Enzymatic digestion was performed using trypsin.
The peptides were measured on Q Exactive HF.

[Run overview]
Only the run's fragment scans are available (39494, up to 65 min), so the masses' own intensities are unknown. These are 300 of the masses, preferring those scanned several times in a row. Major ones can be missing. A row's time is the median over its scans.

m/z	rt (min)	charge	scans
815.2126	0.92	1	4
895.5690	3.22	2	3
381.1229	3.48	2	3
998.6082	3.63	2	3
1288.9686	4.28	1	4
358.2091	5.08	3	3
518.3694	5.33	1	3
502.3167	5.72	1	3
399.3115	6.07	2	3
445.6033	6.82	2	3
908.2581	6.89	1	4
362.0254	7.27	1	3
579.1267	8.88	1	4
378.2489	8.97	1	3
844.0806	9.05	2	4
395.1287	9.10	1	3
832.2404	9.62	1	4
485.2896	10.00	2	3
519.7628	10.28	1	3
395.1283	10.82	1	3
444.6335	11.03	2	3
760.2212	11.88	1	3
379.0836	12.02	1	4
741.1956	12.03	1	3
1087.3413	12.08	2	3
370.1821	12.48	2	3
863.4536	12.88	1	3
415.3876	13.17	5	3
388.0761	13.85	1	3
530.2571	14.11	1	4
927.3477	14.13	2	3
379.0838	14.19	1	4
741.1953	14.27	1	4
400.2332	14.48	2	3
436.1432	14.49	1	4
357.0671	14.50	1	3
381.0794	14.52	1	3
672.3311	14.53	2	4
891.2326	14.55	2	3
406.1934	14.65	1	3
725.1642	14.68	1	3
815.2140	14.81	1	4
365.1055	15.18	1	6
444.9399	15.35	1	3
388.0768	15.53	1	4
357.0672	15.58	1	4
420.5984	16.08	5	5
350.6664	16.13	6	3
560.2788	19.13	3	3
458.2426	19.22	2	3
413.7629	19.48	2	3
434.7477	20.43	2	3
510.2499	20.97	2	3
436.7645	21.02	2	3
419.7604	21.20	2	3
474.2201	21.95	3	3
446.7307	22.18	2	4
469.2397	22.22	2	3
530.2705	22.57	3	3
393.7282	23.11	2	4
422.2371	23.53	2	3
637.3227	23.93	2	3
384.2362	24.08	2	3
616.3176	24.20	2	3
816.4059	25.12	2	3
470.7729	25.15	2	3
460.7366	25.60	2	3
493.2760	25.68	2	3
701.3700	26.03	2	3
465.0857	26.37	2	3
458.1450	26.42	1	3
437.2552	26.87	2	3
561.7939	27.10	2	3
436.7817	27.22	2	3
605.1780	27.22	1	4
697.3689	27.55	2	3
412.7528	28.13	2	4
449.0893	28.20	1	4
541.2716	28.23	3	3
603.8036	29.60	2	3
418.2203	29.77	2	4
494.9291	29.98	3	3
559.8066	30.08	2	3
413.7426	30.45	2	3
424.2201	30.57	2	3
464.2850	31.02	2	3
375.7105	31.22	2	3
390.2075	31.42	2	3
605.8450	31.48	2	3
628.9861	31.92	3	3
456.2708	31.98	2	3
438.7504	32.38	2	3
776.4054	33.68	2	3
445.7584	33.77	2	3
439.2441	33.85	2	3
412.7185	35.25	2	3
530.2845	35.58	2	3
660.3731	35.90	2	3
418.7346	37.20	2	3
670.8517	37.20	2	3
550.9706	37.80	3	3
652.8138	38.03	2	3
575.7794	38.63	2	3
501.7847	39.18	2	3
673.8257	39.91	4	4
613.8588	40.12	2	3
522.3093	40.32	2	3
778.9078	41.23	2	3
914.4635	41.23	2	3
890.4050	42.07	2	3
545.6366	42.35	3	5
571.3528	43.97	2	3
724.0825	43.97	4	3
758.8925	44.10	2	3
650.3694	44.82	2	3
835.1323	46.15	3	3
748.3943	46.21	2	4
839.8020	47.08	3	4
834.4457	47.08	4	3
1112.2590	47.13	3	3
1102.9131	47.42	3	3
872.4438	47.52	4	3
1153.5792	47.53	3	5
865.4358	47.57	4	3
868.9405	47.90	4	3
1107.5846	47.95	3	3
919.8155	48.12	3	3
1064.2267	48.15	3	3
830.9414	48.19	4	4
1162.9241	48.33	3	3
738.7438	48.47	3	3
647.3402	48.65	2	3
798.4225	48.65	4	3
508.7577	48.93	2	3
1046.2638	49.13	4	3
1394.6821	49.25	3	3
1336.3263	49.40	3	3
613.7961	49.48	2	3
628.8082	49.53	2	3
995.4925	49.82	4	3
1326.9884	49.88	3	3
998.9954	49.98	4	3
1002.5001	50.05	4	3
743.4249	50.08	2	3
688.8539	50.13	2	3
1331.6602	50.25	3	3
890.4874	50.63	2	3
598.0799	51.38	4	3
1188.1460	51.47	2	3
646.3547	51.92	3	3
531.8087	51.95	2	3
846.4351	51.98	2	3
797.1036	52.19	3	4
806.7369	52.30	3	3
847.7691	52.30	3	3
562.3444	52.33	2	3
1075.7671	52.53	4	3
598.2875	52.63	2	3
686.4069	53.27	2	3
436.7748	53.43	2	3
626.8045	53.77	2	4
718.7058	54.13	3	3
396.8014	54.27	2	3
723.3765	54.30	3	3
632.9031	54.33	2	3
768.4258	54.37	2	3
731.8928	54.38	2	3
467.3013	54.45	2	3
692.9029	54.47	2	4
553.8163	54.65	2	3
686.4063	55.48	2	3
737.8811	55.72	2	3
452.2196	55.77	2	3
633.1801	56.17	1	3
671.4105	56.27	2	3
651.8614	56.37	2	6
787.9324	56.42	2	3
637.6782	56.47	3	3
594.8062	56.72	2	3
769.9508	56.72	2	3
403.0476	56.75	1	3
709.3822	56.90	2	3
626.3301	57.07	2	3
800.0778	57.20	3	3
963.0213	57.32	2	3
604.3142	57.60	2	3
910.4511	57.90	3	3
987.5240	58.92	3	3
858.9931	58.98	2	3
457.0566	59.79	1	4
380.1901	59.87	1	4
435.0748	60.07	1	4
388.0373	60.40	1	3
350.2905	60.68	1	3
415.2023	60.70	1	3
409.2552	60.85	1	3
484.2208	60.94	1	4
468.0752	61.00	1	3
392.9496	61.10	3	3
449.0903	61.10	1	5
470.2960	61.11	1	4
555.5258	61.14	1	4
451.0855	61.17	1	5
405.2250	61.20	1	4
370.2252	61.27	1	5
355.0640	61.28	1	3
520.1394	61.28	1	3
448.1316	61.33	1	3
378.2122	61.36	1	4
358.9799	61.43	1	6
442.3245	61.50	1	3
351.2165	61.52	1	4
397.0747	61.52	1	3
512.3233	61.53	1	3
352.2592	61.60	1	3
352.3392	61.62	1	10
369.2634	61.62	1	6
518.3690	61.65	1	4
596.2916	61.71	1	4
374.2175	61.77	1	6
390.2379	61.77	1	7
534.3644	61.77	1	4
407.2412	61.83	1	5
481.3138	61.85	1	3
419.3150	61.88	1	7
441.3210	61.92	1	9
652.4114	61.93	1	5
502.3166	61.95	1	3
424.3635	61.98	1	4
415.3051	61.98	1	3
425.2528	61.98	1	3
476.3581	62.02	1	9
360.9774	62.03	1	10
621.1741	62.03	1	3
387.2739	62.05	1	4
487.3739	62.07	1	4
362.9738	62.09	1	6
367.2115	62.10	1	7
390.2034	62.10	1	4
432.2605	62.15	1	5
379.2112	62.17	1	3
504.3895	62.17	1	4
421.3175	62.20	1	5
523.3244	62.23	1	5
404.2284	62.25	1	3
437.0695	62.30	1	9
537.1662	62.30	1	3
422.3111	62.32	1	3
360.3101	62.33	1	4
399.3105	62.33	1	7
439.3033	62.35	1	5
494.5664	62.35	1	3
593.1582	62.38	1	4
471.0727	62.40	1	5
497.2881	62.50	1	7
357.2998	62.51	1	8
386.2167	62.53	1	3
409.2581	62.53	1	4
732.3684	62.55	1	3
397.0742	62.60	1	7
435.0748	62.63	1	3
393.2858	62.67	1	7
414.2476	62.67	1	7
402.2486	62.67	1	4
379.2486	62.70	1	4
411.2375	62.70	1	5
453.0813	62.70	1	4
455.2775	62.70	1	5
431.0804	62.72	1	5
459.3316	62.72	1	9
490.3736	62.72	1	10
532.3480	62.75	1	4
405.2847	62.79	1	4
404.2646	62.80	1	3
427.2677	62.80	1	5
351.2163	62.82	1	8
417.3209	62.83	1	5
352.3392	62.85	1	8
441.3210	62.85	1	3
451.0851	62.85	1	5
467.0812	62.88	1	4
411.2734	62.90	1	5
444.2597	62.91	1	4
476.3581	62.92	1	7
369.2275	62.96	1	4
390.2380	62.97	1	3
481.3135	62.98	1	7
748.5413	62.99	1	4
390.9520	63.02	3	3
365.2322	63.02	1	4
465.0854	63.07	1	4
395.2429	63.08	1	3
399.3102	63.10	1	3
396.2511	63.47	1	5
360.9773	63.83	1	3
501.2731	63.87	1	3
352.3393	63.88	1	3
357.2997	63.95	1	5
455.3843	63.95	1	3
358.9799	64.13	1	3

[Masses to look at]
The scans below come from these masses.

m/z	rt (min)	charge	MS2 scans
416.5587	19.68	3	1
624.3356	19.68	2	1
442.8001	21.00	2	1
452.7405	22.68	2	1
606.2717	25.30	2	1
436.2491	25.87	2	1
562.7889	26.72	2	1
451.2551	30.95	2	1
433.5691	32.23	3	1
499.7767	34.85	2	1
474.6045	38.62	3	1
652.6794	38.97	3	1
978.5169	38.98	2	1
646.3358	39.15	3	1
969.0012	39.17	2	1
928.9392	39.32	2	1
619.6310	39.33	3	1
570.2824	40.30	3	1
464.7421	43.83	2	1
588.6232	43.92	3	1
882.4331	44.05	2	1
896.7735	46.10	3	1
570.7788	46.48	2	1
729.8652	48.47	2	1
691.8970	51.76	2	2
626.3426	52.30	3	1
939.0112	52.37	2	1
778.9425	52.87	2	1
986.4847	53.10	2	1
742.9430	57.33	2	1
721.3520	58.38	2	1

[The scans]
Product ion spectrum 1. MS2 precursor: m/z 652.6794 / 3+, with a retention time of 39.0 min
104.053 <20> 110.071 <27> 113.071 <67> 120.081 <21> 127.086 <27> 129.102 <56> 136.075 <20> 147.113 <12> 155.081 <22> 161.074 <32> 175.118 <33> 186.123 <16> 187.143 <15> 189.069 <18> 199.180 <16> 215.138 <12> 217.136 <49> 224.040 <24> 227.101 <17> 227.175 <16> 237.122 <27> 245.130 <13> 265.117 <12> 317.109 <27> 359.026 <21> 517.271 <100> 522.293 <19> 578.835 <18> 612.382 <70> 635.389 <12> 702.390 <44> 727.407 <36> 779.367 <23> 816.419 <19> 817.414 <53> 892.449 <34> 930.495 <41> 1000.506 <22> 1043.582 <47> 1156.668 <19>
Fragment annotation: [(175.12, "y1"), (517.27, "y5"), (702.39, "y7"), (817.41, "y8"), (930.50, "y9"), (1043.58, "y10"), (522.29, "y10++"), (1156.67, "y11"), (578.84, "y11++"), (635.39, "y12++"), (189.07, "b2"), (161.07, "a2"), (104.05, "Imm-M")]
Peptide: GMGPENTLILIDGKPASSR (0.99)

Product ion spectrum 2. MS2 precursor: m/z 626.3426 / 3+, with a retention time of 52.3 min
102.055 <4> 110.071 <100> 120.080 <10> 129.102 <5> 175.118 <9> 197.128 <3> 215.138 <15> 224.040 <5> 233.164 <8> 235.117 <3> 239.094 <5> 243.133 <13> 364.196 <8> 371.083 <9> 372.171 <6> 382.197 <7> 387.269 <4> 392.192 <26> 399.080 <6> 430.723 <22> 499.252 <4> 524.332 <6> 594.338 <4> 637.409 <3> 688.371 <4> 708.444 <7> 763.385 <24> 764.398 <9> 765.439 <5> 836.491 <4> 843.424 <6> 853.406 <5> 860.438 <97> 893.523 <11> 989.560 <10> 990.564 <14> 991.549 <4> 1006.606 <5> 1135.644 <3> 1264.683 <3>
Fragment annotation: [(175.12, "y1"), (387.27, "y3"), (524.33, "y4"), (637.41, "y5"), (708.44, "y6"), (836.49, "y7"), (893.52, "y8"), (1006.61, "y9"), (1135.64, "y10"), (1264.68, "y11"), (243.13, "b2"), (372.17, "b3"), (688.37, "y12-NH3++"), (843.42, "b15-NH3++"), (215.14, "a2"), (102.06, "Imm-E"), (110.07, "Imm-H")]
Peptide: LEELQEELGQALHIVR (0.99)

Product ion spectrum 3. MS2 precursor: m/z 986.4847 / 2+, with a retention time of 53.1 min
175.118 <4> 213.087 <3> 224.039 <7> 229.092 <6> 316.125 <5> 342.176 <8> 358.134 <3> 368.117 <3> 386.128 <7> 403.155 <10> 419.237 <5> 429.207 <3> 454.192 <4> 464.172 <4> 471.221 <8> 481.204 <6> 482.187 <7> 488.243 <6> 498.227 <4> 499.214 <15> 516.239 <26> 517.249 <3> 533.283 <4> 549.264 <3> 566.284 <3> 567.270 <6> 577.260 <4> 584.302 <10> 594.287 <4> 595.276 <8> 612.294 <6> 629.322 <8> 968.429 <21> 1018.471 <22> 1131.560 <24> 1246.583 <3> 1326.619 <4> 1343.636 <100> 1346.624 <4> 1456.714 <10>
Fragment annotation: [(175.12, "y1"), (419.24, "y3"), (533.28, "y4"), (1018.47, "y8"), (1131.56, "y9"), (566.28, "y9++"), (1246.58, "y10"), (1343.64, "y11"), (1456.71, "y12"), (403.16, "b4"), (516.24, "b5"), (629.32, "b6"), (1326.62, "y11-NH3"), (386.13, "b4-NH3"), (498.23, "b5-H2O"), (499.21, "b5-NH3"), (612.29, "b6-NH3"), (488.24, "a5"), (213.09, "int(PD)"), (229.09, "int(NN)"), (316.13, "int(SNN)"), (342.18, "int(NNL)"), (429.21, "int(SNNL)")]
Peptide: SSNNLLPDLPMQENPFR (0.99)

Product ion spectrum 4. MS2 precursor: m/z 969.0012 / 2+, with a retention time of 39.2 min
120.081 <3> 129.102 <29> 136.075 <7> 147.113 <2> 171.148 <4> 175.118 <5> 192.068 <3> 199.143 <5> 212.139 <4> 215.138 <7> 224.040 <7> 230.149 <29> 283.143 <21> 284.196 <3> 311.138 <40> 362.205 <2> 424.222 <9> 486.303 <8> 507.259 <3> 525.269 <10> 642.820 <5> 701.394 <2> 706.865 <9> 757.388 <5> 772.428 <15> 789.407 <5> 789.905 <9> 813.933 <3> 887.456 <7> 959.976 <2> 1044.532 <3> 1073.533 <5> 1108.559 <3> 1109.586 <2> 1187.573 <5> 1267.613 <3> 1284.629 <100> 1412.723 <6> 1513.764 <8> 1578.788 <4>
Fragment annotation: [(175.12, "y1"), (486.30, "y4"), (701.39, "y6"), (772.43, "y7"), (887.46, "y8"), (1073.53, "y9"), (1187.57, "y10"), (1284.63, "y11"), (642.82, "y11++"), (1412.72, "y12"), (706.87, "y12++"), (1513.76, "y13"), (757.39, "y13++"), (813.93, "y14++"), (311.14, "b2"), (424.22, "b3"), (525.27, "b4"), (1267.61, "y11-NH3"), (507.26, "b4-H2O"), (283.14, "a2"), (212.14, "int(TK-H2O)"), (215.14, "int(IT)"), (230.15, "int(TK)"), (362.21, "int(FIT)"), (120.08, "Imm-F"), (136.08, "Imm-Y")]
Peptide: YFITKPNWDASQPLTR (0.99)

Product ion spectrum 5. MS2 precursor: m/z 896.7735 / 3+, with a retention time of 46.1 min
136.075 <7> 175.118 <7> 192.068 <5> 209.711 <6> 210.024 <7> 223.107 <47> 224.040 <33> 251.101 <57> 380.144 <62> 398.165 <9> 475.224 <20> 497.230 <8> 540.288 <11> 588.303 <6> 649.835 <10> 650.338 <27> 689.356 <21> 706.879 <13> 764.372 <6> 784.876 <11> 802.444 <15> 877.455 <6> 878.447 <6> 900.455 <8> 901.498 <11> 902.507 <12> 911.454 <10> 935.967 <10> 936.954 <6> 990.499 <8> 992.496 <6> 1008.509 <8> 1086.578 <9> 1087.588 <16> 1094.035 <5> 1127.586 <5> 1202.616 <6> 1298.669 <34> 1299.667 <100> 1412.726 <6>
Fragment annotation: [(175.12, "y1"), (540.29, "y5"), (764.37, "y7"), (877.46, "y8"), (1127.59, "y10"), (900.46, "y17++"), (935.97, "y18++"), (992.50, "y19++")]
Peptide: ASNTEAMIAAMAQGDVHIISHPGNPR (0.70); alternatively AANTEAM(ox)IAAMAQGDVHIISHPGNPR (0.15)

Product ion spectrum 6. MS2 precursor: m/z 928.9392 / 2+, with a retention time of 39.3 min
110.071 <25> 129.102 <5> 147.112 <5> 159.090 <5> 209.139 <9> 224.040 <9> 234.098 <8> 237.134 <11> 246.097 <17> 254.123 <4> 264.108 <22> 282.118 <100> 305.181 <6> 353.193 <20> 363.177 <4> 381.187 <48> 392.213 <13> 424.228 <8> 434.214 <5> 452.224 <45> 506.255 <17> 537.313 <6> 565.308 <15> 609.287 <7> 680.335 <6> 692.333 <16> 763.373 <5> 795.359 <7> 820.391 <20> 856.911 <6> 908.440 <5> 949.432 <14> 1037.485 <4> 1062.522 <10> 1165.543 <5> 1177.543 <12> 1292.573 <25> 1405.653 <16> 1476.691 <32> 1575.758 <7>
Fragment annotation: [(147.11, "y1"), (305.18, "y3"), (392.21, "y4"), (506.26, "y5"), (692.33, "y6"), (763.37, "y7"), (820.39, "y8"), (949.43, "y9"), (1062.52, "y10"), (1177.54, "y11"), (1292.57, "y12"), (1405.65, "y13"), (1476.69, "y14"), (1575.76, "y15"), (856.91, "y16++"), (282.12, "b3"), (381.19, "b4"), (452.22, "b5"), (565.31, "b6"), (680.34, "b7"), (795.36, "b8"), (908.44, "b9"), (1037.49, "b10"), (1165.54, "b12"), (129.10, "y1-H2O"), (264.11, "b3-H2O"), (363.18, "b4-H2O"), (434.21, "b5-H2O"), (254.12, "a3"), (353.19, "a4"), (424.23, "a5"), (537.31, "a6"), (209.14, "int(HV-CO)"), (237.13, "int(HV)"), (110.07, "Imm-H"), (159.09, "Imm-W")]
Peptide: GSHVAIDDIEGAWNSGTK (0.99)

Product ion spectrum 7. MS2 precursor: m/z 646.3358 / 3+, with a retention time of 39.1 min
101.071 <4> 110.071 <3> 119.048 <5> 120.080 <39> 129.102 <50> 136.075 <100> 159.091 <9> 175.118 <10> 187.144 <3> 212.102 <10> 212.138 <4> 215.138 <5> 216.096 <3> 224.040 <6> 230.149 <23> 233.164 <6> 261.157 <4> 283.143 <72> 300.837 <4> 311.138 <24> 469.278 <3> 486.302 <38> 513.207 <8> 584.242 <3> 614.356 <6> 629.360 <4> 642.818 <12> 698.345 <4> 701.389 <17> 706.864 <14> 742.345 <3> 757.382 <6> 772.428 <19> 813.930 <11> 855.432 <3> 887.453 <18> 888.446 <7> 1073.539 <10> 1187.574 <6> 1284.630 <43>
The same neutral mass as scan 4, in a different charge state and at about the same time. The peaks in common include scan 4's y8, y9, y10, y11, y11++, y12++, y13++ and y14++.
Fragment annotation: [(175.12, "y1"), (486.30, "y4"), (614.36, "y5"), (701.39, "y6"), (772.43, "y7"), (887.45, "y8"), (1073.54, "y9"), (1187.57, "y10"), (1284.63, "y11"), (642.82, "y11++"), (706.86, "y12++"), (757.38, "y13++"), (813.93, "y14++"), (311.14, "b2"), (469.28, "y4-NH3"), (698.35, "y12-NH3++"), (283.14, "a2"), (187.14, "int(IT-CO)"), (212.10, "int(PN)"), (212.14, "int(TK-H2O)"), (215.14, "int(IT)"), (216.10, "int(SQ)"), (230.15, "int(TK)"), (233.16, "int(FI-CO)"), (261.16, "int(FI)"), (513.21, "int(PNWD)"), (584.24, "int(PNWDA)"), (101.07, "Imm-Q"), (120.08, "Imm-F"), (136.08, "Imm-Y"), (159.09, "Imm-W")]
Peptide: YFITKPNWDASQPLTR (0.99)

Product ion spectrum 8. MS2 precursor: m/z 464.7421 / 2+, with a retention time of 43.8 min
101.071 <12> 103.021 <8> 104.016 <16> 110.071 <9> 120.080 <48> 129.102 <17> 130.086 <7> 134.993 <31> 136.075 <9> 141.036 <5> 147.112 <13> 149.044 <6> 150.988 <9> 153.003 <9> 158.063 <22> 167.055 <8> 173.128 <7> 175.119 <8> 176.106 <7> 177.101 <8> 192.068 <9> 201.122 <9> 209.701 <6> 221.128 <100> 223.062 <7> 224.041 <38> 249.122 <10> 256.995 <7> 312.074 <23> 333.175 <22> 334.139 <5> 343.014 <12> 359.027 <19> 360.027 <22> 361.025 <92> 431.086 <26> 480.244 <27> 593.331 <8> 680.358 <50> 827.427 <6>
Fragment annotation: [(147.11, "y1"), (333.18, "y3"), (480.24, "y4"), (593.33, "y5"), (680.36, "y6"), (827.43, "y7"), (249.12, "b2"), (129.10, "y1-H2O"), (130.09, "y1-NH3"), (221.13, "a2"), (334.14, "int(FGE)"), (120.08, "Imm-F")]
Peptide: TFSLFGEK (0.99)

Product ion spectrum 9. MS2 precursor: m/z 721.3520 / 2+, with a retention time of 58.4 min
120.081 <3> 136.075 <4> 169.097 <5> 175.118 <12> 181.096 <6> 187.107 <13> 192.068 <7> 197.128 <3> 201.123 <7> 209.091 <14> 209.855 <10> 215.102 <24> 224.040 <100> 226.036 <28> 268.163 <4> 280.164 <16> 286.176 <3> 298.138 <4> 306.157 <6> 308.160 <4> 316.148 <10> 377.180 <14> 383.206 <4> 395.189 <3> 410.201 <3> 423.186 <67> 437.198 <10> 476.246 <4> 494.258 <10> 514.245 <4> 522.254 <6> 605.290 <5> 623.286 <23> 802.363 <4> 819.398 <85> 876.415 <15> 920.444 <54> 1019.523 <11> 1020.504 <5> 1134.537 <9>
Fragment annotation: [(175.12, "y1"), (306.16, "y2"), (437.20, "y3"), (819.40, "y6"), (410.20, "y6++"), (920.44, "y7"), (1134.54, "y9"), (209.09, "b2"), (308.16, "b3"), (423.19, "b4"), (522.25, "b5"), (802.36, "y6-NH3"), (605.29, "b6-H2O"), (181.10, "a2"), (280.16, "a3"), (395.19, "a4"), (494.26, "a5"), (187.11, "int(VD-CO)"), (197.13, "int(PV)"), (201.12, "int(VT)"), (215.10, "int(VD)"), (298.14, "int(DVT-H2O)"), (316.15, "int(DVT)"), (383.21, "int(PVW)"), (514.25, "int(PVWM)")]
Peptide: (pyro)-QPVDVTPVWMMR (0.99)

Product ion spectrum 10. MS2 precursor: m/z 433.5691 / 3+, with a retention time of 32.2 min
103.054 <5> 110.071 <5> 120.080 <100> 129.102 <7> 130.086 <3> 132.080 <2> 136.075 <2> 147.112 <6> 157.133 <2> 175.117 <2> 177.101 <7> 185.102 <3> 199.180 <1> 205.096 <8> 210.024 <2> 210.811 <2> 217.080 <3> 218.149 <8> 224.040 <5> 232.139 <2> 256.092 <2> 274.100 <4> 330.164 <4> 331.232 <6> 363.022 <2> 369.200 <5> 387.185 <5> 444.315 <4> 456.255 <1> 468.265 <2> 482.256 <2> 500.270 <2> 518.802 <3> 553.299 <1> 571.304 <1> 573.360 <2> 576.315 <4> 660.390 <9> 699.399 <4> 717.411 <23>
Fragment annotation: [(175.12, "y1"), (232.14, "y2"), (369.20, "y3"), (185.10, "y3++"), (468.27, "y4"), (518.80, "y9++"), (576.32, "y10++"), (456.26, "int(LRGE)"), (110.07, "Imm-H"), (120.08, "Imm-F")]
Peptide: FDLRGELVHGR (0.70)

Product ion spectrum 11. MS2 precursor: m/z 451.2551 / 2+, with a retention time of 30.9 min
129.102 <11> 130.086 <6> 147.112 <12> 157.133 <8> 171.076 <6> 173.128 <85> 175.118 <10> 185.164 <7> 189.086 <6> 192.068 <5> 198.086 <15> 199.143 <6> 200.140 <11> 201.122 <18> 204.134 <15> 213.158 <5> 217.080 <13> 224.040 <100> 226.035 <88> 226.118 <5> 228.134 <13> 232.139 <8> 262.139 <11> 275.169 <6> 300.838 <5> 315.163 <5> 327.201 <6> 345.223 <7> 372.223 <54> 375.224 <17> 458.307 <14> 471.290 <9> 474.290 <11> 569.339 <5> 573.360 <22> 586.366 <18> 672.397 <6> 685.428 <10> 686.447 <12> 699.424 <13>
Fragment annotation: [(175.12, "y1"), (232.14, "y2"), (345.22, "y3"), (458.31, "y4"), (586.37, "y5"), (685.43, "y6"), (217.08, "b2"), (569.34, "y5-NH3"), (189.09, "a2")]
Peptide: TDVQLLGR (0.90)

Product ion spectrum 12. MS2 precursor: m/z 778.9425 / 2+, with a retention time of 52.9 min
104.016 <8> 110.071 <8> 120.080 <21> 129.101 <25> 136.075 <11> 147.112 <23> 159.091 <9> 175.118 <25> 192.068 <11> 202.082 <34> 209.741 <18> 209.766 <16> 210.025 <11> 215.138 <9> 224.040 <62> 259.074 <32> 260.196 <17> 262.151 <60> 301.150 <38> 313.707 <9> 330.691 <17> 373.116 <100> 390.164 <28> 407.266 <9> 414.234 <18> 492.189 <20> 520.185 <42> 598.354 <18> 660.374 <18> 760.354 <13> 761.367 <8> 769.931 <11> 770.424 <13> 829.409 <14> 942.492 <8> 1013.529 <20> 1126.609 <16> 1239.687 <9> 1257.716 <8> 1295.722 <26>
Fragment annotation: [(175.12, "y1"), (262.15, "y2"), (660.37, "y5"), (202.08, "b2"), (301.15, "b3"), (414.23, "b4"), (598.35, "b6"), (1295.72, "b12"), (829.41, "y7-NH3"), (942.49, "y8-NH3"), (1013.53, "y9-NH3"), (1126.61, "y10-NH3"), (769.93, "p-H2O++"), (770.42, "p-NH3++")]
Peptide: SNVLLAIADRIESR (0.99)

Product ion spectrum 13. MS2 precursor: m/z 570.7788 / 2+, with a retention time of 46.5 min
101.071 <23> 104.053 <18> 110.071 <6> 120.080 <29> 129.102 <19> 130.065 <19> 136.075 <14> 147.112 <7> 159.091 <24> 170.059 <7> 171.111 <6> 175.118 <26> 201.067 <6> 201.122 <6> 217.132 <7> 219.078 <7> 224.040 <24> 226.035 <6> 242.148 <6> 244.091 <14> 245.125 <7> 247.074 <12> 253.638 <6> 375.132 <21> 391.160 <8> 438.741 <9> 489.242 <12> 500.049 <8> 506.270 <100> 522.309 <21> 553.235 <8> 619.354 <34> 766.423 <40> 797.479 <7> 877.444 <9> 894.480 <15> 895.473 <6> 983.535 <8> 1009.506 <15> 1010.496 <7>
Fragment annotation: [(175.12, "y1"), (506.27, "y4"), (253.64, "y4++"), (619.35, "y5"), (766.42, "y6"), (894.48, "y7"), (1009.51, "y8"), (247.07, "b2"), (375.13, "b3"), (245.13, "y2-NH3"), (489.24, "y4-NH3"), (438.74, "y7-H2O++"), (219.08, "a2"), (244.09, "int(DQ)"), (391.16, "int(DQF)"), (101.07, "Imm-Q"), (104.05, "Imm-M"), (120.08, "Imm-F")]
Peptide: MDQFLPFSR (0.99)

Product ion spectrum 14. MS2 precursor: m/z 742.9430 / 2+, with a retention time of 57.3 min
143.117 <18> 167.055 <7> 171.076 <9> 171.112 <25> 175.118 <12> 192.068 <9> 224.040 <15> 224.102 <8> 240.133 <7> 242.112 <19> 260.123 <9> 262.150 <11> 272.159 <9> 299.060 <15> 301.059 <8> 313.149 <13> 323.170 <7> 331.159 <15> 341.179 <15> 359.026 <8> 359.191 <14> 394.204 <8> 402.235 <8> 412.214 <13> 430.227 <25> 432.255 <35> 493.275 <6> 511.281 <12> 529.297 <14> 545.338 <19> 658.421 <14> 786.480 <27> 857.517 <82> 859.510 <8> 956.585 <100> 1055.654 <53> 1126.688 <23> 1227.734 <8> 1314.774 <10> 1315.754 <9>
Fragment annotation: [(175.12, "y1"), (262.15, "y2"), (432.26, "y4"), (545.34, "y5"), (658.42, "y6"), (786.48, "y7"), (857.52, "y8"), (956.59, "y9"), (1055.65, "y10"), (1126.69, "y11"), (1227.73, "y12"), (1314.77, "y13"), (171.11, "b2"), (359.19, "b4"), (430.23, "b5"), (529.30, "b6"), (240.13, "b3-H2O"), (341.18, "b4-H2O"), (412.21, "b5-H2O"), (511.28, "b6-H2O"), (143.12, "a2"), (402.24, "a5"), (242.11, "int(AST-H2O)"), (260.12, "int(AST)"), (272.16, "int(TAV)"), (331.16, "int(ASTA)")]
Peptide: VASTAVVAQLLGLSR (0.99)

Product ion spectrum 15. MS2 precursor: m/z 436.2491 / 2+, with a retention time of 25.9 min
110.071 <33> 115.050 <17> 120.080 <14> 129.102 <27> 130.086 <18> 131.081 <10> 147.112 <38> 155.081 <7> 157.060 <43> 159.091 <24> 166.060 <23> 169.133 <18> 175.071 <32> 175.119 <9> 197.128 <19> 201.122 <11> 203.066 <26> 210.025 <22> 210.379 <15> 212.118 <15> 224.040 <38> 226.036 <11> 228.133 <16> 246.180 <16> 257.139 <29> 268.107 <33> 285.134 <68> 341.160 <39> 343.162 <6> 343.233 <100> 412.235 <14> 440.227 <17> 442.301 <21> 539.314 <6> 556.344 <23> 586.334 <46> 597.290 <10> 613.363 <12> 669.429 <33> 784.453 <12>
Fragment annotation: [(147.11, "y1"), (246.18, "y2"), (343.23, "y3"), (442.30, "y4"), (556.34, "y5"), (669.43, "y6"), (784.45, "y7"), (203.07, "b2"), (129.10, "y1-H2O"), (130.09, "y1-NH3"), (539.31, "y5-NH3"), (175.07, "a2"), (343.16, "int(DLN)")]
Peptide: SDLNVPVK (0.99)

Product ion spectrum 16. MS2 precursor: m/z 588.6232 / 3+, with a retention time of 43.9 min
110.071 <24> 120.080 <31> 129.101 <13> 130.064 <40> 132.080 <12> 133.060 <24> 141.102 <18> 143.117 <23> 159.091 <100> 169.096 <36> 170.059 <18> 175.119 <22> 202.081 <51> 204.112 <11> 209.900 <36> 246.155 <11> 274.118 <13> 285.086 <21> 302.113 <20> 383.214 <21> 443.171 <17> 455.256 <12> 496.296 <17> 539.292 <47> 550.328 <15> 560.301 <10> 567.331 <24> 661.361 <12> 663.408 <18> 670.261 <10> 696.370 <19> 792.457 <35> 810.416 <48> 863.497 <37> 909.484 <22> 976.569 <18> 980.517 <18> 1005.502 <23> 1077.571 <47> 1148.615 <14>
Fragment annotation: [(175.12, "y1"), (246.16, "y2"), (383.21, "y3"), (496.30, "y4"), (567.33, "y5"), (696.37, "y6"), (810.42, "y7"), (909.48, "y8"), (455.26, "y8++"), (980.52, "y9"), (1077.57, "y10"), (539.29, "y10++"), (1148.62, "y11"), (302.11, "b2"), (670.26, "b5-NH3"), (274.12, "a2"), (141.10, "int(AP-CO)"), (169.10, "int(AP)"), (110.07, "Imm-H"), (159.09, "Imm-W")]
Peptide: WDWQAPAVNEALHAR (0.99)

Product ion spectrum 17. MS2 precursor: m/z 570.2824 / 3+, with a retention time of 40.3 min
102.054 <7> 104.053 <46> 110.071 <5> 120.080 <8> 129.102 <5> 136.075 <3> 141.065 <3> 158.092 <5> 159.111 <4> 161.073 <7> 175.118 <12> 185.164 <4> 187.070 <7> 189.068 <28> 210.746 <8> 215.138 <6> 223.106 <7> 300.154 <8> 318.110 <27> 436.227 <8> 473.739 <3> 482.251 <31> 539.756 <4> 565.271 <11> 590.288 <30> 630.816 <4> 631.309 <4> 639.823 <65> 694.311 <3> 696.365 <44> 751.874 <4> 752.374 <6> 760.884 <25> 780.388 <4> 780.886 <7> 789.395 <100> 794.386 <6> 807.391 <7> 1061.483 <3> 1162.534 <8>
Fragment annotation: [(175.12, "y1"), (436.23, "y3"), (565.27, "y4"), (694.31, "y5"), (807.39, "y6"), (482.25, "y7++"), (590.29, "y9++"), (639.82, "y10++"), (696.37, "y11++"), (760.88, "y12++"), (789.40, "y13++"), (189.07, "b2"), (318.11, "b3"), (631.31, "b6"), (158.09, "y1-NH3"), (473.74, "y7-NH3++"), (1162.53, "y9-NH3"), (630.82, "y10-H2O++"), (751.87, "y12-H2O++"), (752.37, "y12-NH3++"), (780.39, "y13-H2O++"), (780.89, "y13-NH3++"), (161.07, "a2"), (187.07, "int(GE)"), (300.15, "int(GEI)"), (102.05, "Imm-E"), (104.05, "Imm-M"), (120.08, "Imm-F")]
Peptide: MGEIVTDRLEENFR (0.99)

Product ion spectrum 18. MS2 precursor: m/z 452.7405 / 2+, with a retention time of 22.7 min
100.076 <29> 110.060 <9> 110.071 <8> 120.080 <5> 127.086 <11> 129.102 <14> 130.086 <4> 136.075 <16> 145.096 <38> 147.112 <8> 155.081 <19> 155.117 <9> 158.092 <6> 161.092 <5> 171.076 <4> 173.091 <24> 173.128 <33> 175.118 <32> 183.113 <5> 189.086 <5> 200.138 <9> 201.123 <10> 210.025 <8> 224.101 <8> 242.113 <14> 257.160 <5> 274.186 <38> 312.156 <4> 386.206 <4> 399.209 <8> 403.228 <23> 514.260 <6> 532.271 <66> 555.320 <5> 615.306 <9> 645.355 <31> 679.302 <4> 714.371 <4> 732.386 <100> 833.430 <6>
Fragment annotation: [(175.12, "y1"), (274.19, "y2"), (403.23, "y3"), (532.27, "y4"), (645.36, "y5"), (732.39, "y6"), (833.43, "y7"), (173.09, "b2"), (158.09, "y1-NH3"), (257.16, "y2-NH3"), (386.21, "y3-NH3"), (514.26, "y4-H2O"), (714.37, "y6-H2O"), (155.08, "b2-H2O"), (242.11, "b3-H2O"), (145.10, "a2"), (161.09, "int(TS-CO)"), (171.08, "int(TS-H2O)"), (173.13, "int(SL-CO)"), (183.11, "int(SL-H2O)"), (189.09, "int(TS)"), (201.12, "int(SL)")]
Peptide: ATSLEEVR (0.99)

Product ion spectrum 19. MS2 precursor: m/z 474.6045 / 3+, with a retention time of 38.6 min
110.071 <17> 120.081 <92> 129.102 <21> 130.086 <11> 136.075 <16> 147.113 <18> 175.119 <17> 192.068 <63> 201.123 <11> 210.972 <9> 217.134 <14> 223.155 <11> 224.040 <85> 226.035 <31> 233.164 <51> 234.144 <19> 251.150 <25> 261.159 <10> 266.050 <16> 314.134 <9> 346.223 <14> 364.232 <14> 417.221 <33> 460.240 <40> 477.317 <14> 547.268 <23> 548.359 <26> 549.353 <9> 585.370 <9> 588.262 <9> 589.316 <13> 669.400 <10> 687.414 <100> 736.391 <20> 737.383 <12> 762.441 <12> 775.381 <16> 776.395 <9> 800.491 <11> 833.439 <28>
Fragment annotation: [(147.11, "y1"), (234.14, "y2"), (460.24, "y4"), (547.27, "y5"), (775.38, "y7"), (251.15, "b2"), (364.23, "b3"), (477.32, "b4"), (548.36, "b5"), (762.44, "b7"), (129.10, "y1-H2O"), (130.09, "y1-NH3"), (346.22, "b3-H2O"), (223.16, "a2"), (314.13, "int(SPE)"), (110.07, "Imm-H")]
Peptide: HILIAVDLSPESK (0.99)

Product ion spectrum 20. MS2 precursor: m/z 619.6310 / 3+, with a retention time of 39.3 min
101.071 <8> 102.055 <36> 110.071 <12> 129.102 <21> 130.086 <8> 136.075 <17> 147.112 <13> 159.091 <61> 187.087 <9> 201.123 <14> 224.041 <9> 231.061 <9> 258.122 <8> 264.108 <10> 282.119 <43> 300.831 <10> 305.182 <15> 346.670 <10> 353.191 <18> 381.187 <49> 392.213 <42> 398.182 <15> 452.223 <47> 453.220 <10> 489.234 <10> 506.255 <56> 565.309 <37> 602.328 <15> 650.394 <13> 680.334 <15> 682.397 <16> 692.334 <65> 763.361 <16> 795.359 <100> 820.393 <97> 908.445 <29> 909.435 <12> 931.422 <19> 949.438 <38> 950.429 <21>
The same neutral mass as scan 6, in a different charge state and at about the same time. The peaks in common include scan 6's b9, y1, y3, y4, y5, y6, y8 and y9.
Fragment annotation: [(147.11, "y1"), (305.18, "y3"), (392.21, "y4"), (506.26, "y5"), (692.33, "y6"), (346.67, "y6++"), (820.39, "y8"), (949.44, "y9"), (282.12, "b3"), (381.19, "b4"), (452.22, "b5"), (565.31, "b6"), (680.33, "b7"), (795.36, "b8"), (398.18, "b8++"), (908.45, "b9"), (129.10, "y1-H2O"), (130.09, "y1-NH3"), (489.23, "y5-NH3"), (931.42, "y9-H2O"), (264.11, "b3-H2O"), (353.19, "a4"), (231.06, "int(DD)"), (258.12, "int(AW)"), (102.06, "Imm-E"), (110.07, "Imm-H"), (159.09, "Imm-W")]
Peptide: GSHVAIDDIEGAWNSGTK (0.99)

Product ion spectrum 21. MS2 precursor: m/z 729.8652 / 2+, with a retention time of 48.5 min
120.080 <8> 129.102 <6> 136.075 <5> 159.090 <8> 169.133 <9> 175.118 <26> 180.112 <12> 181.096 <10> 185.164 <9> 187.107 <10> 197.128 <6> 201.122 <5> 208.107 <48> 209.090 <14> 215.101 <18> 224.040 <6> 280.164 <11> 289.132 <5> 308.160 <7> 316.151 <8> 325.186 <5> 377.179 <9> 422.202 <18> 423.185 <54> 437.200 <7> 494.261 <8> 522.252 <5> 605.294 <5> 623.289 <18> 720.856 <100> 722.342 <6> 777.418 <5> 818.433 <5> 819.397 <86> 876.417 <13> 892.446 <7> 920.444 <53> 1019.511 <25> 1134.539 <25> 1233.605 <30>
Compared with scan 9, this peptide measures about 17.03 Da heavier. Shared peaks include scan 9's y1, y3, y6, y7 and y9. Shifted by that mass: scan 9's b3 to 325.19.
Fragment annotation: [(175.12, "y1"), (437.20, "y3"), (722.34, "y5"), (819.40, "y6"), (920.44, "y7"), (1019.51, "y8"), (1134.54, "y9"), (1233.61, "y10"), (325.19, "b3"), (289.13, "y2-NH3"), (208.11, "b2-H2O"), (209.09, "b2-NH3"), (308.16, "b3-NH3"), (422.20, "b4-H2O"), (423.19, "b4-NH3"), (522.25, "b5-NH3"), (818.43, "b8-H2O"), (720.86, "p-H2O++"), (169.13, "int(PV-CO)"), (187.11, "int(VD-CO)"), (197.13, "int(PV)"), (201.12, "int(VT)"), (215.10, "int(VD)"), (316.15, "int(DVT)"), (159.09, "Imm-W")]
Peptide: QPVDVTPVWMMR (0.99)

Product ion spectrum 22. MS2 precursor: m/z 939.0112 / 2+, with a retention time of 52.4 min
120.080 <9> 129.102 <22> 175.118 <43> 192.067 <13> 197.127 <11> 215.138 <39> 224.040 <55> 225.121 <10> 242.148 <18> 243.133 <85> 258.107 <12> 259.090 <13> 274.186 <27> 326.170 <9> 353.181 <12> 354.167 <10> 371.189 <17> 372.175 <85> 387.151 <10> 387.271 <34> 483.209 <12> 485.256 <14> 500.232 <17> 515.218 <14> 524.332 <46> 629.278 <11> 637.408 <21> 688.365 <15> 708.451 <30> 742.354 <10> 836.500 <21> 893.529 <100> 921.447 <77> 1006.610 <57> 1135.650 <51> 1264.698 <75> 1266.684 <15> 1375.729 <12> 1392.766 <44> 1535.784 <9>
The same neutral mass as scan 2, in a different charge state and at about the same time. Shared peaks include scan 2's y4, y5, y6, y7, y8, y9, y10 and y11.
Fragment annotation: [(175.12, "y1"), (274.19, "y2"), (387.27, "y3"), (524.33, "y4"), (637.41, "y5"), (708.45, "y6"), (836.50, "y7"), (893.53, "y8"), (1006.61, "y9"), (1135.65, "y10"), (1264.70, "y11"), (1392.77, "y12"), (243.13, "b2"), (372.18, "b3"), (485.26, "b4"), (742.35, "b6"), (1375.73, "y12-NH3"), (688.37, "y12-NH3++"), (225.12, "b2-H2O"), (354.17, "b3-H2O"), (215.14, "a2"), (242.15, "int(LQ)"), (258.11, "int(QE)"), (259.09, "int(EE)"), (353.18, "int(ELQ-H2O)"), (371.19, "int(ELQ)"), (387.15, "int(QEE)"), (500.23, "int(EELQ)")]
Peptide: LEELQEELGQALHIVR (0.99)

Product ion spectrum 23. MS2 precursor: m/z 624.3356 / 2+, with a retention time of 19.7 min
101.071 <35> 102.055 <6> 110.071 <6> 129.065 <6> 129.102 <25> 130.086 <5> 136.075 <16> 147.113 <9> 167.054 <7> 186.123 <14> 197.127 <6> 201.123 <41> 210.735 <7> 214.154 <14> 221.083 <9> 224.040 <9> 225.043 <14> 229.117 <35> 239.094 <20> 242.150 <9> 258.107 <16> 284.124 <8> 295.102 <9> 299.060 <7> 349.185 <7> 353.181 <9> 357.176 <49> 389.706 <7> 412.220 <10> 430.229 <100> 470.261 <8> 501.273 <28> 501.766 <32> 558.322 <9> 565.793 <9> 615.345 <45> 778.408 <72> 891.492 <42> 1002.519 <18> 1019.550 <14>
Fragment annotation: [(147.11, "y1"), (430.23, "y4"), (558.32, "y5"), (615.35, "y6"), (778.41, "y7"), (389.71, "y7++"), (891.49, "y8"), (1019.55, "y9"), (229.12, "b2"), (357.18, "b3"), (470.26, "b4"), (129.10, "y1-H2O"), (130.09, "y1-NH3"), (412.22, "y4-H2O"), (1002.52, "y9-NH3"), (501.27, "y9-H2O++"), (501.77, "y9-NH3++"), (565.79, "y10-H2O++"), (201.12, "a2"), (186.12, "int(GK)"), (214.15, "int(QL-CO)"), (242.15, "int(QL)"), (258.11, "int(EQ)"), (284.12, "int(PGE)"), (349.19, "int(YGK)"), (101.07, "Imm-Q"), (102.06, "Imm-E"), (136.08, "Imm-Y")]
Peptide: VEQLYGKPGEK (0.99)

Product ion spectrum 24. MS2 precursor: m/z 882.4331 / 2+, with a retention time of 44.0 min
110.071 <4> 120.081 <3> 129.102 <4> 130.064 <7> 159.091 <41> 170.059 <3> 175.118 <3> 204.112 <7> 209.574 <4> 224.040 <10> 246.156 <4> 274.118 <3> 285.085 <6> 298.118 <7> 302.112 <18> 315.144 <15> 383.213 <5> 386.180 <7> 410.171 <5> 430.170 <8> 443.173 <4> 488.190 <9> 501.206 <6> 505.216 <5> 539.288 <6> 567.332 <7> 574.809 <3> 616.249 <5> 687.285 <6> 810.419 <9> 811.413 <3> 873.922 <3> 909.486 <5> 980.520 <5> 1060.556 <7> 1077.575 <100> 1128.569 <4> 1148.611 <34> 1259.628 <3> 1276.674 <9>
The same neutral mass as scan 16, at another charge and at about the same time. Recurring here: scan 16's y3, y5, y7, y8, y9, y10, y10++ and y11.
Fragment annotation: [(175.12, "y1"), (246.16, "y2"), (383.21, "y3"), (567.33, "y5"), (810.42, "y7"), (909.49, "y8"), (980.52, "y9"), (1077.58, "y10"), (539.29, "y10++"), (1148.61, "y11"), (574.81, "y11++"), (1276.67, "y12"), (302.11, "b2"), (488.19, "b3"), (616.25, "b4"), (687.29, "b5"), (1060.56, "y10-NH3"), (274.12, "a2"), (873.92, "p-NH3++"), (315.14, "int(WQ)"), (386.18, "int(WQA)"), (430.17, "int(DWQ)"), (501.21, "int(DWQA)"), (110.07, "Imm-H"), (159.09, "Imm-W")]
Peptide: WDWQAPAVNEALHAR (0.99)

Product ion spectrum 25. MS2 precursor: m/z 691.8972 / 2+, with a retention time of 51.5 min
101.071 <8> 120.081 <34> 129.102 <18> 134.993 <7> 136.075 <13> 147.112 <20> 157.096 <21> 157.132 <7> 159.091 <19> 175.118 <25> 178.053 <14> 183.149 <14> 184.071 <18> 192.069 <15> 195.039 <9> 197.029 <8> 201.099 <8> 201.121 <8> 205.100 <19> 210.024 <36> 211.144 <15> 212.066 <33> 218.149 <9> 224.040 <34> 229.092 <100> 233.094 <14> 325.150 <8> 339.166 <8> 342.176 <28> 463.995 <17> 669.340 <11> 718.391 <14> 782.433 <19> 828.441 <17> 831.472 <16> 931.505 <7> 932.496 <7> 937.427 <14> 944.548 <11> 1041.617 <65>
Fragment annotation: [(147.11, "y1"), (718.39, "y6"), (831.47, "y7"), (944.55, "y8"), (1041.62, "y9"), (229.09, "b2"), (342.18, "b3"), (129.10, "y1-H2O"), (212.07, "b2-NH3"), (325.15, "b3-NH3"), (201.10, "a2"), (669.34, "int(PLLSEE)")]
Peptide: NNLPLLSEELLK (0.99)

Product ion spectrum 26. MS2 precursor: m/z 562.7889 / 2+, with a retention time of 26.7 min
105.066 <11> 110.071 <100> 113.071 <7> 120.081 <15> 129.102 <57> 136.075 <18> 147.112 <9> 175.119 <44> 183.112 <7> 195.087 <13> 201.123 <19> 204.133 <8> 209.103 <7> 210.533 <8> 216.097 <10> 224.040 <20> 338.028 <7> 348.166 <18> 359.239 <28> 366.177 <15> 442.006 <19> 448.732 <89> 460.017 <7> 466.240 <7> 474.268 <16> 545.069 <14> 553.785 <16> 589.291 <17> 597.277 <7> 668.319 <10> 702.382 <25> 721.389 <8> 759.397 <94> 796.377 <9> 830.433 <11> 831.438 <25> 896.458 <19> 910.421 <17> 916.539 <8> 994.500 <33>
Fragment annotation: [(175.12, "y1"), (359.24, "y3"), (474.27, "y4"), (589.29, "y5"), (702.38, "y6"), (759.40, "y7"), (896.46, "y8"), (448.73, "y8++"), (366.18, "b3"), (348.17, "b3-H2O"), (201.12, "a2"), (553.79, "p-H2O++"), (195.09, "int(HG)"), (110.07, "Imm-H")]
Peptide: EVHGIDDALR (0.99)
Probable co-eluting peptide: SQNGAAMSFGR/2 at m/z 563.26, with b2 216.10, y4 466.24, y5 597.28, y6 668.32, y8 796.38, y9 910.42

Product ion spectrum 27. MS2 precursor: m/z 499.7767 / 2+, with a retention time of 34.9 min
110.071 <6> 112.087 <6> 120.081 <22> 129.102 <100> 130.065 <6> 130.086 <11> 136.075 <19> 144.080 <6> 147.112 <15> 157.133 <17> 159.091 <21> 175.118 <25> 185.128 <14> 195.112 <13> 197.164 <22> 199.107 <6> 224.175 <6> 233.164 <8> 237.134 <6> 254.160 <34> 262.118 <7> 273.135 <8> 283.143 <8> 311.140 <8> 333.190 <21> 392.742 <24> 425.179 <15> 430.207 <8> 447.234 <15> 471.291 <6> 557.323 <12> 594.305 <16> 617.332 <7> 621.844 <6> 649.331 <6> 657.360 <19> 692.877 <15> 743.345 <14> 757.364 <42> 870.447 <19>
Fragment annotation: [(147.11, "y1"), (333.19, "y2"), (447.23, "y3"), (594.31, "y4"), (757.36, "y5"), (870.45, "y6"), (129.10, "y1-H2O"), (130.09, "y1-NH3"), (430.21, "y3-NH3"), (224.18, "b2-H2O"), (649.33, "b5-NH3"), (425.18, "int(YFN)"), (120.08, "Imm-F"), (136.08, "Imm-Y"), (159.09, "Imm-W")]
Peptide: KIYFNWK (0.99)

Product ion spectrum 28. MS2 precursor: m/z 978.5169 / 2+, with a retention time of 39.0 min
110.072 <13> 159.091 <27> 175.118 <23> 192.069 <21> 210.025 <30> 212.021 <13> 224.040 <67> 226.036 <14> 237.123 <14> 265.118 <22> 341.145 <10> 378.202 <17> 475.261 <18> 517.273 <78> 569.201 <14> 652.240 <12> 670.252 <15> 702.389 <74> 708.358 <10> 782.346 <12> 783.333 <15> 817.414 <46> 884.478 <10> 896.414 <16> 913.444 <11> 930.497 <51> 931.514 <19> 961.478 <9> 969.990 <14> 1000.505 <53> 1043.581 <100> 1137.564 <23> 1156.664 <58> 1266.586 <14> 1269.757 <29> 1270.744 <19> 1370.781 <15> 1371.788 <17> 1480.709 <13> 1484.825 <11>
Same neutral mass as scan 1, at another charge and at about the same time. Recurring here: that scan's y1, y5, y7, y8, y9, y10 and y11.
Fragment annotation: [(175.12, "y1"), (517.27, "y5"), (702.39, "y7"), (817.41, "y8"), (930.50, "y9"), (1043.58, "y10"), (1156.66, "y11"), (1269.76, "y12"), (1370.78, "y13"), (1484.83, "y14"), (884.48, "y17++"), (913.44, "b9"), (569.20, "b6-NH3"), (670.25, "b7-NH3"), (782.35, "b8-H2O"), (783.33, "b8-NH3"), (896.41, "b9-NH3"), (969.99, "p-NH3++"), (341.15, "int(PEN)"), (1371.79, "y13 13C")]
Peptide: GMGPENTLILIDGKPASSR (0.99)

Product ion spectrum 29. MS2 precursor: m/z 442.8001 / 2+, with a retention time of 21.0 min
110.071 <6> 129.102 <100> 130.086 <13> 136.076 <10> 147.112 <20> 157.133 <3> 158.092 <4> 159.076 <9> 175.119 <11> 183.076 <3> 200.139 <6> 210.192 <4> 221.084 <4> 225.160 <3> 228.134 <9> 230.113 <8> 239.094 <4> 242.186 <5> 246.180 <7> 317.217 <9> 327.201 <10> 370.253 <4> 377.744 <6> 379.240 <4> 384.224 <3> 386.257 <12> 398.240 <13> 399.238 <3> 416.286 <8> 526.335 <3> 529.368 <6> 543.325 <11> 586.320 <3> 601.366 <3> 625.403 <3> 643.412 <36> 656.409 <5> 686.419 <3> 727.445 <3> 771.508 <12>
Fragment annotation: [(147.11, "y1"), (246.18, "y2"), (317.22, "y3"), (416.29, "y4"), (529.37, "y5"), (643.41, "y6"), (771.51, "y7"), (386.26, "y7++"), (242.19, "b2"), (129.10, "y1-H2O"), (130.09, "y1-NH3"), (377.74, "y7-NH3++"), (225.16, "b2-NH3"), (327.20, "int(NIV)"), (398.24, "int(NIVA)")]
Peptide: IKNIVAVK (0.90)

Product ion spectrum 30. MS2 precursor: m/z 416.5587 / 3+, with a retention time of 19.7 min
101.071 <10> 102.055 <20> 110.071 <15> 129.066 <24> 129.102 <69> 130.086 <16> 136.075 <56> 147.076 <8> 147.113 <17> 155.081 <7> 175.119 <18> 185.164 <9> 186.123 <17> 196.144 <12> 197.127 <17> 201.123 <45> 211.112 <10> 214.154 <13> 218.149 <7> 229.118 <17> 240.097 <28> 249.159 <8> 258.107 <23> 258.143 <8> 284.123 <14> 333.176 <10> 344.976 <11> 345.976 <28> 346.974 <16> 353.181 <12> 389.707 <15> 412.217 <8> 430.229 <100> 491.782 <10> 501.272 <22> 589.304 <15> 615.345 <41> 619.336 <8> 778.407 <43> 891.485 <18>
Same neutral mass as scan 23, at another charge and at about the same time. Recurring here: scan 23's b2, y1, y4, y6, y7, y7++ and y8.
Fragment annotation: [(147.11, "y1"), (333.18, "y3"), (430.23, "y4"), (615.35, "y6"), (778.41, "y7"), (389.71, "y7++"), (891.49, "y8"), (229.12, "b2"), (129.10, "y1-H2O"), (130.09, "y1-NH3"), (258.14, "y2-H2O"), (412.22, "y4-H2O"), (501.27, "y9-H2O++"), (201.12, "a2"), (155.08, "int(PG)"), (186.12, "int(GK)"), (240.10, "int(EQ-H2O)"), (258.11, "int(EQ)"), (284.12, "int(PGE)"), (101.07, "Imm-Q"), (102.06, "Imm-E"), (136.08, "Imm-Y")]
Peptide: VEQLYGKPGEK (0.99)

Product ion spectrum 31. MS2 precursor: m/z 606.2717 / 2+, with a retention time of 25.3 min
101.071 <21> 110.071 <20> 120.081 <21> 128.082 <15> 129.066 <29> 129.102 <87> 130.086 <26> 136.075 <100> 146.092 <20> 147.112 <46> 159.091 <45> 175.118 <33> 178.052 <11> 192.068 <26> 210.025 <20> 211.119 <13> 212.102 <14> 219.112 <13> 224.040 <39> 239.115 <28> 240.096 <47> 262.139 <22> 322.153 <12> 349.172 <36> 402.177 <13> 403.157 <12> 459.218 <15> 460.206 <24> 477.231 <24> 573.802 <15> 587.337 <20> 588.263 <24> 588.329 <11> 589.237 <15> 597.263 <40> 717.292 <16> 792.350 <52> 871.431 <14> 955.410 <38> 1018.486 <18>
Fragment annotation: [(147.11, "y1"), (262.14, "y2"), (349.17, "y3"), (477.23, "y4"), (239.12, "y4++"), (792.35, "y6"), (955.41, "y7"), (129.10, "y1-H2O"), (130.09, "y1-NH3"), (459.22, "y4-H2O"), (460.21, "y4-NH3"), (240.10, "b2-NH3"), (402.18, "b3-H2O"), (403.16, "b3-NH3"), (588.26, "b4-H2O"), (589.24, "b4-NH3"), (717.29, "b5-H2O"), (101.07, "a1"), (597.26, "p-H2O++"), (136.08, "Imm-Y"), (159.09, "Imm-W")]
Peptide: QQYWEQSDK (0.99)

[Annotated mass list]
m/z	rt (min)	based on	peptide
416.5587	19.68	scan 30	VEQLYGKPGEK
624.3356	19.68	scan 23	VEQLYGKPGEK
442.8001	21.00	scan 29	IKNIVAVK
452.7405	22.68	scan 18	ATSLEEVR
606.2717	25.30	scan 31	QQYWEQSDK
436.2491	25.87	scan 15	SDLNVPVK
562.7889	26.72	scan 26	EVHGIDDALR
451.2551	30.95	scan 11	TDVQLLGR
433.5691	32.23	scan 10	FDLRGELVHGR (uncertain)
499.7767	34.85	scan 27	KIYFNWK
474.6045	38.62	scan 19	HILIAVDLSPESK
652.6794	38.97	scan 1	GMGPENTLILIDGKPASSR
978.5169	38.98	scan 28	GMGPENTLILIDGKPASSR
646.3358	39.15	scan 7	YFITKPNWDASQPLTR
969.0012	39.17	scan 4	YFITKPNWDASQPLTR
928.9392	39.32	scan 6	GSHVAIDDIEGAWNSGTK
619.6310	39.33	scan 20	GSHVAIDDIEGAWNSGTK
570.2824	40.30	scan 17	MGEIVTDRLEENFR
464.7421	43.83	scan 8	TFSLFGEK
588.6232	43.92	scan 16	WDWQAPAVNEALHAR
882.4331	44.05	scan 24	WDWQAPAVNEALHAR
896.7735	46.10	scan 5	ASNTEAMIAAMAQGDVHIISHPGNPR (uncertain)
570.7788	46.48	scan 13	MDQFLPFSR
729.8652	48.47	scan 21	QPVDVTPVWMMR
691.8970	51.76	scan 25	NNLPLLSEELLK
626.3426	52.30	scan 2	LEELQEELGQALHIVR
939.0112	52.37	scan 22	LEELQEELGQALHIVR
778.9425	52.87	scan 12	SNVLLAIADRIESR
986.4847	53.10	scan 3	SSNNLLPDLPMQENPFR
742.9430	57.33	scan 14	VASTAVVAQLLGLSR
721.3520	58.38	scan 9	(pyro)-QPVDVTPVWMMR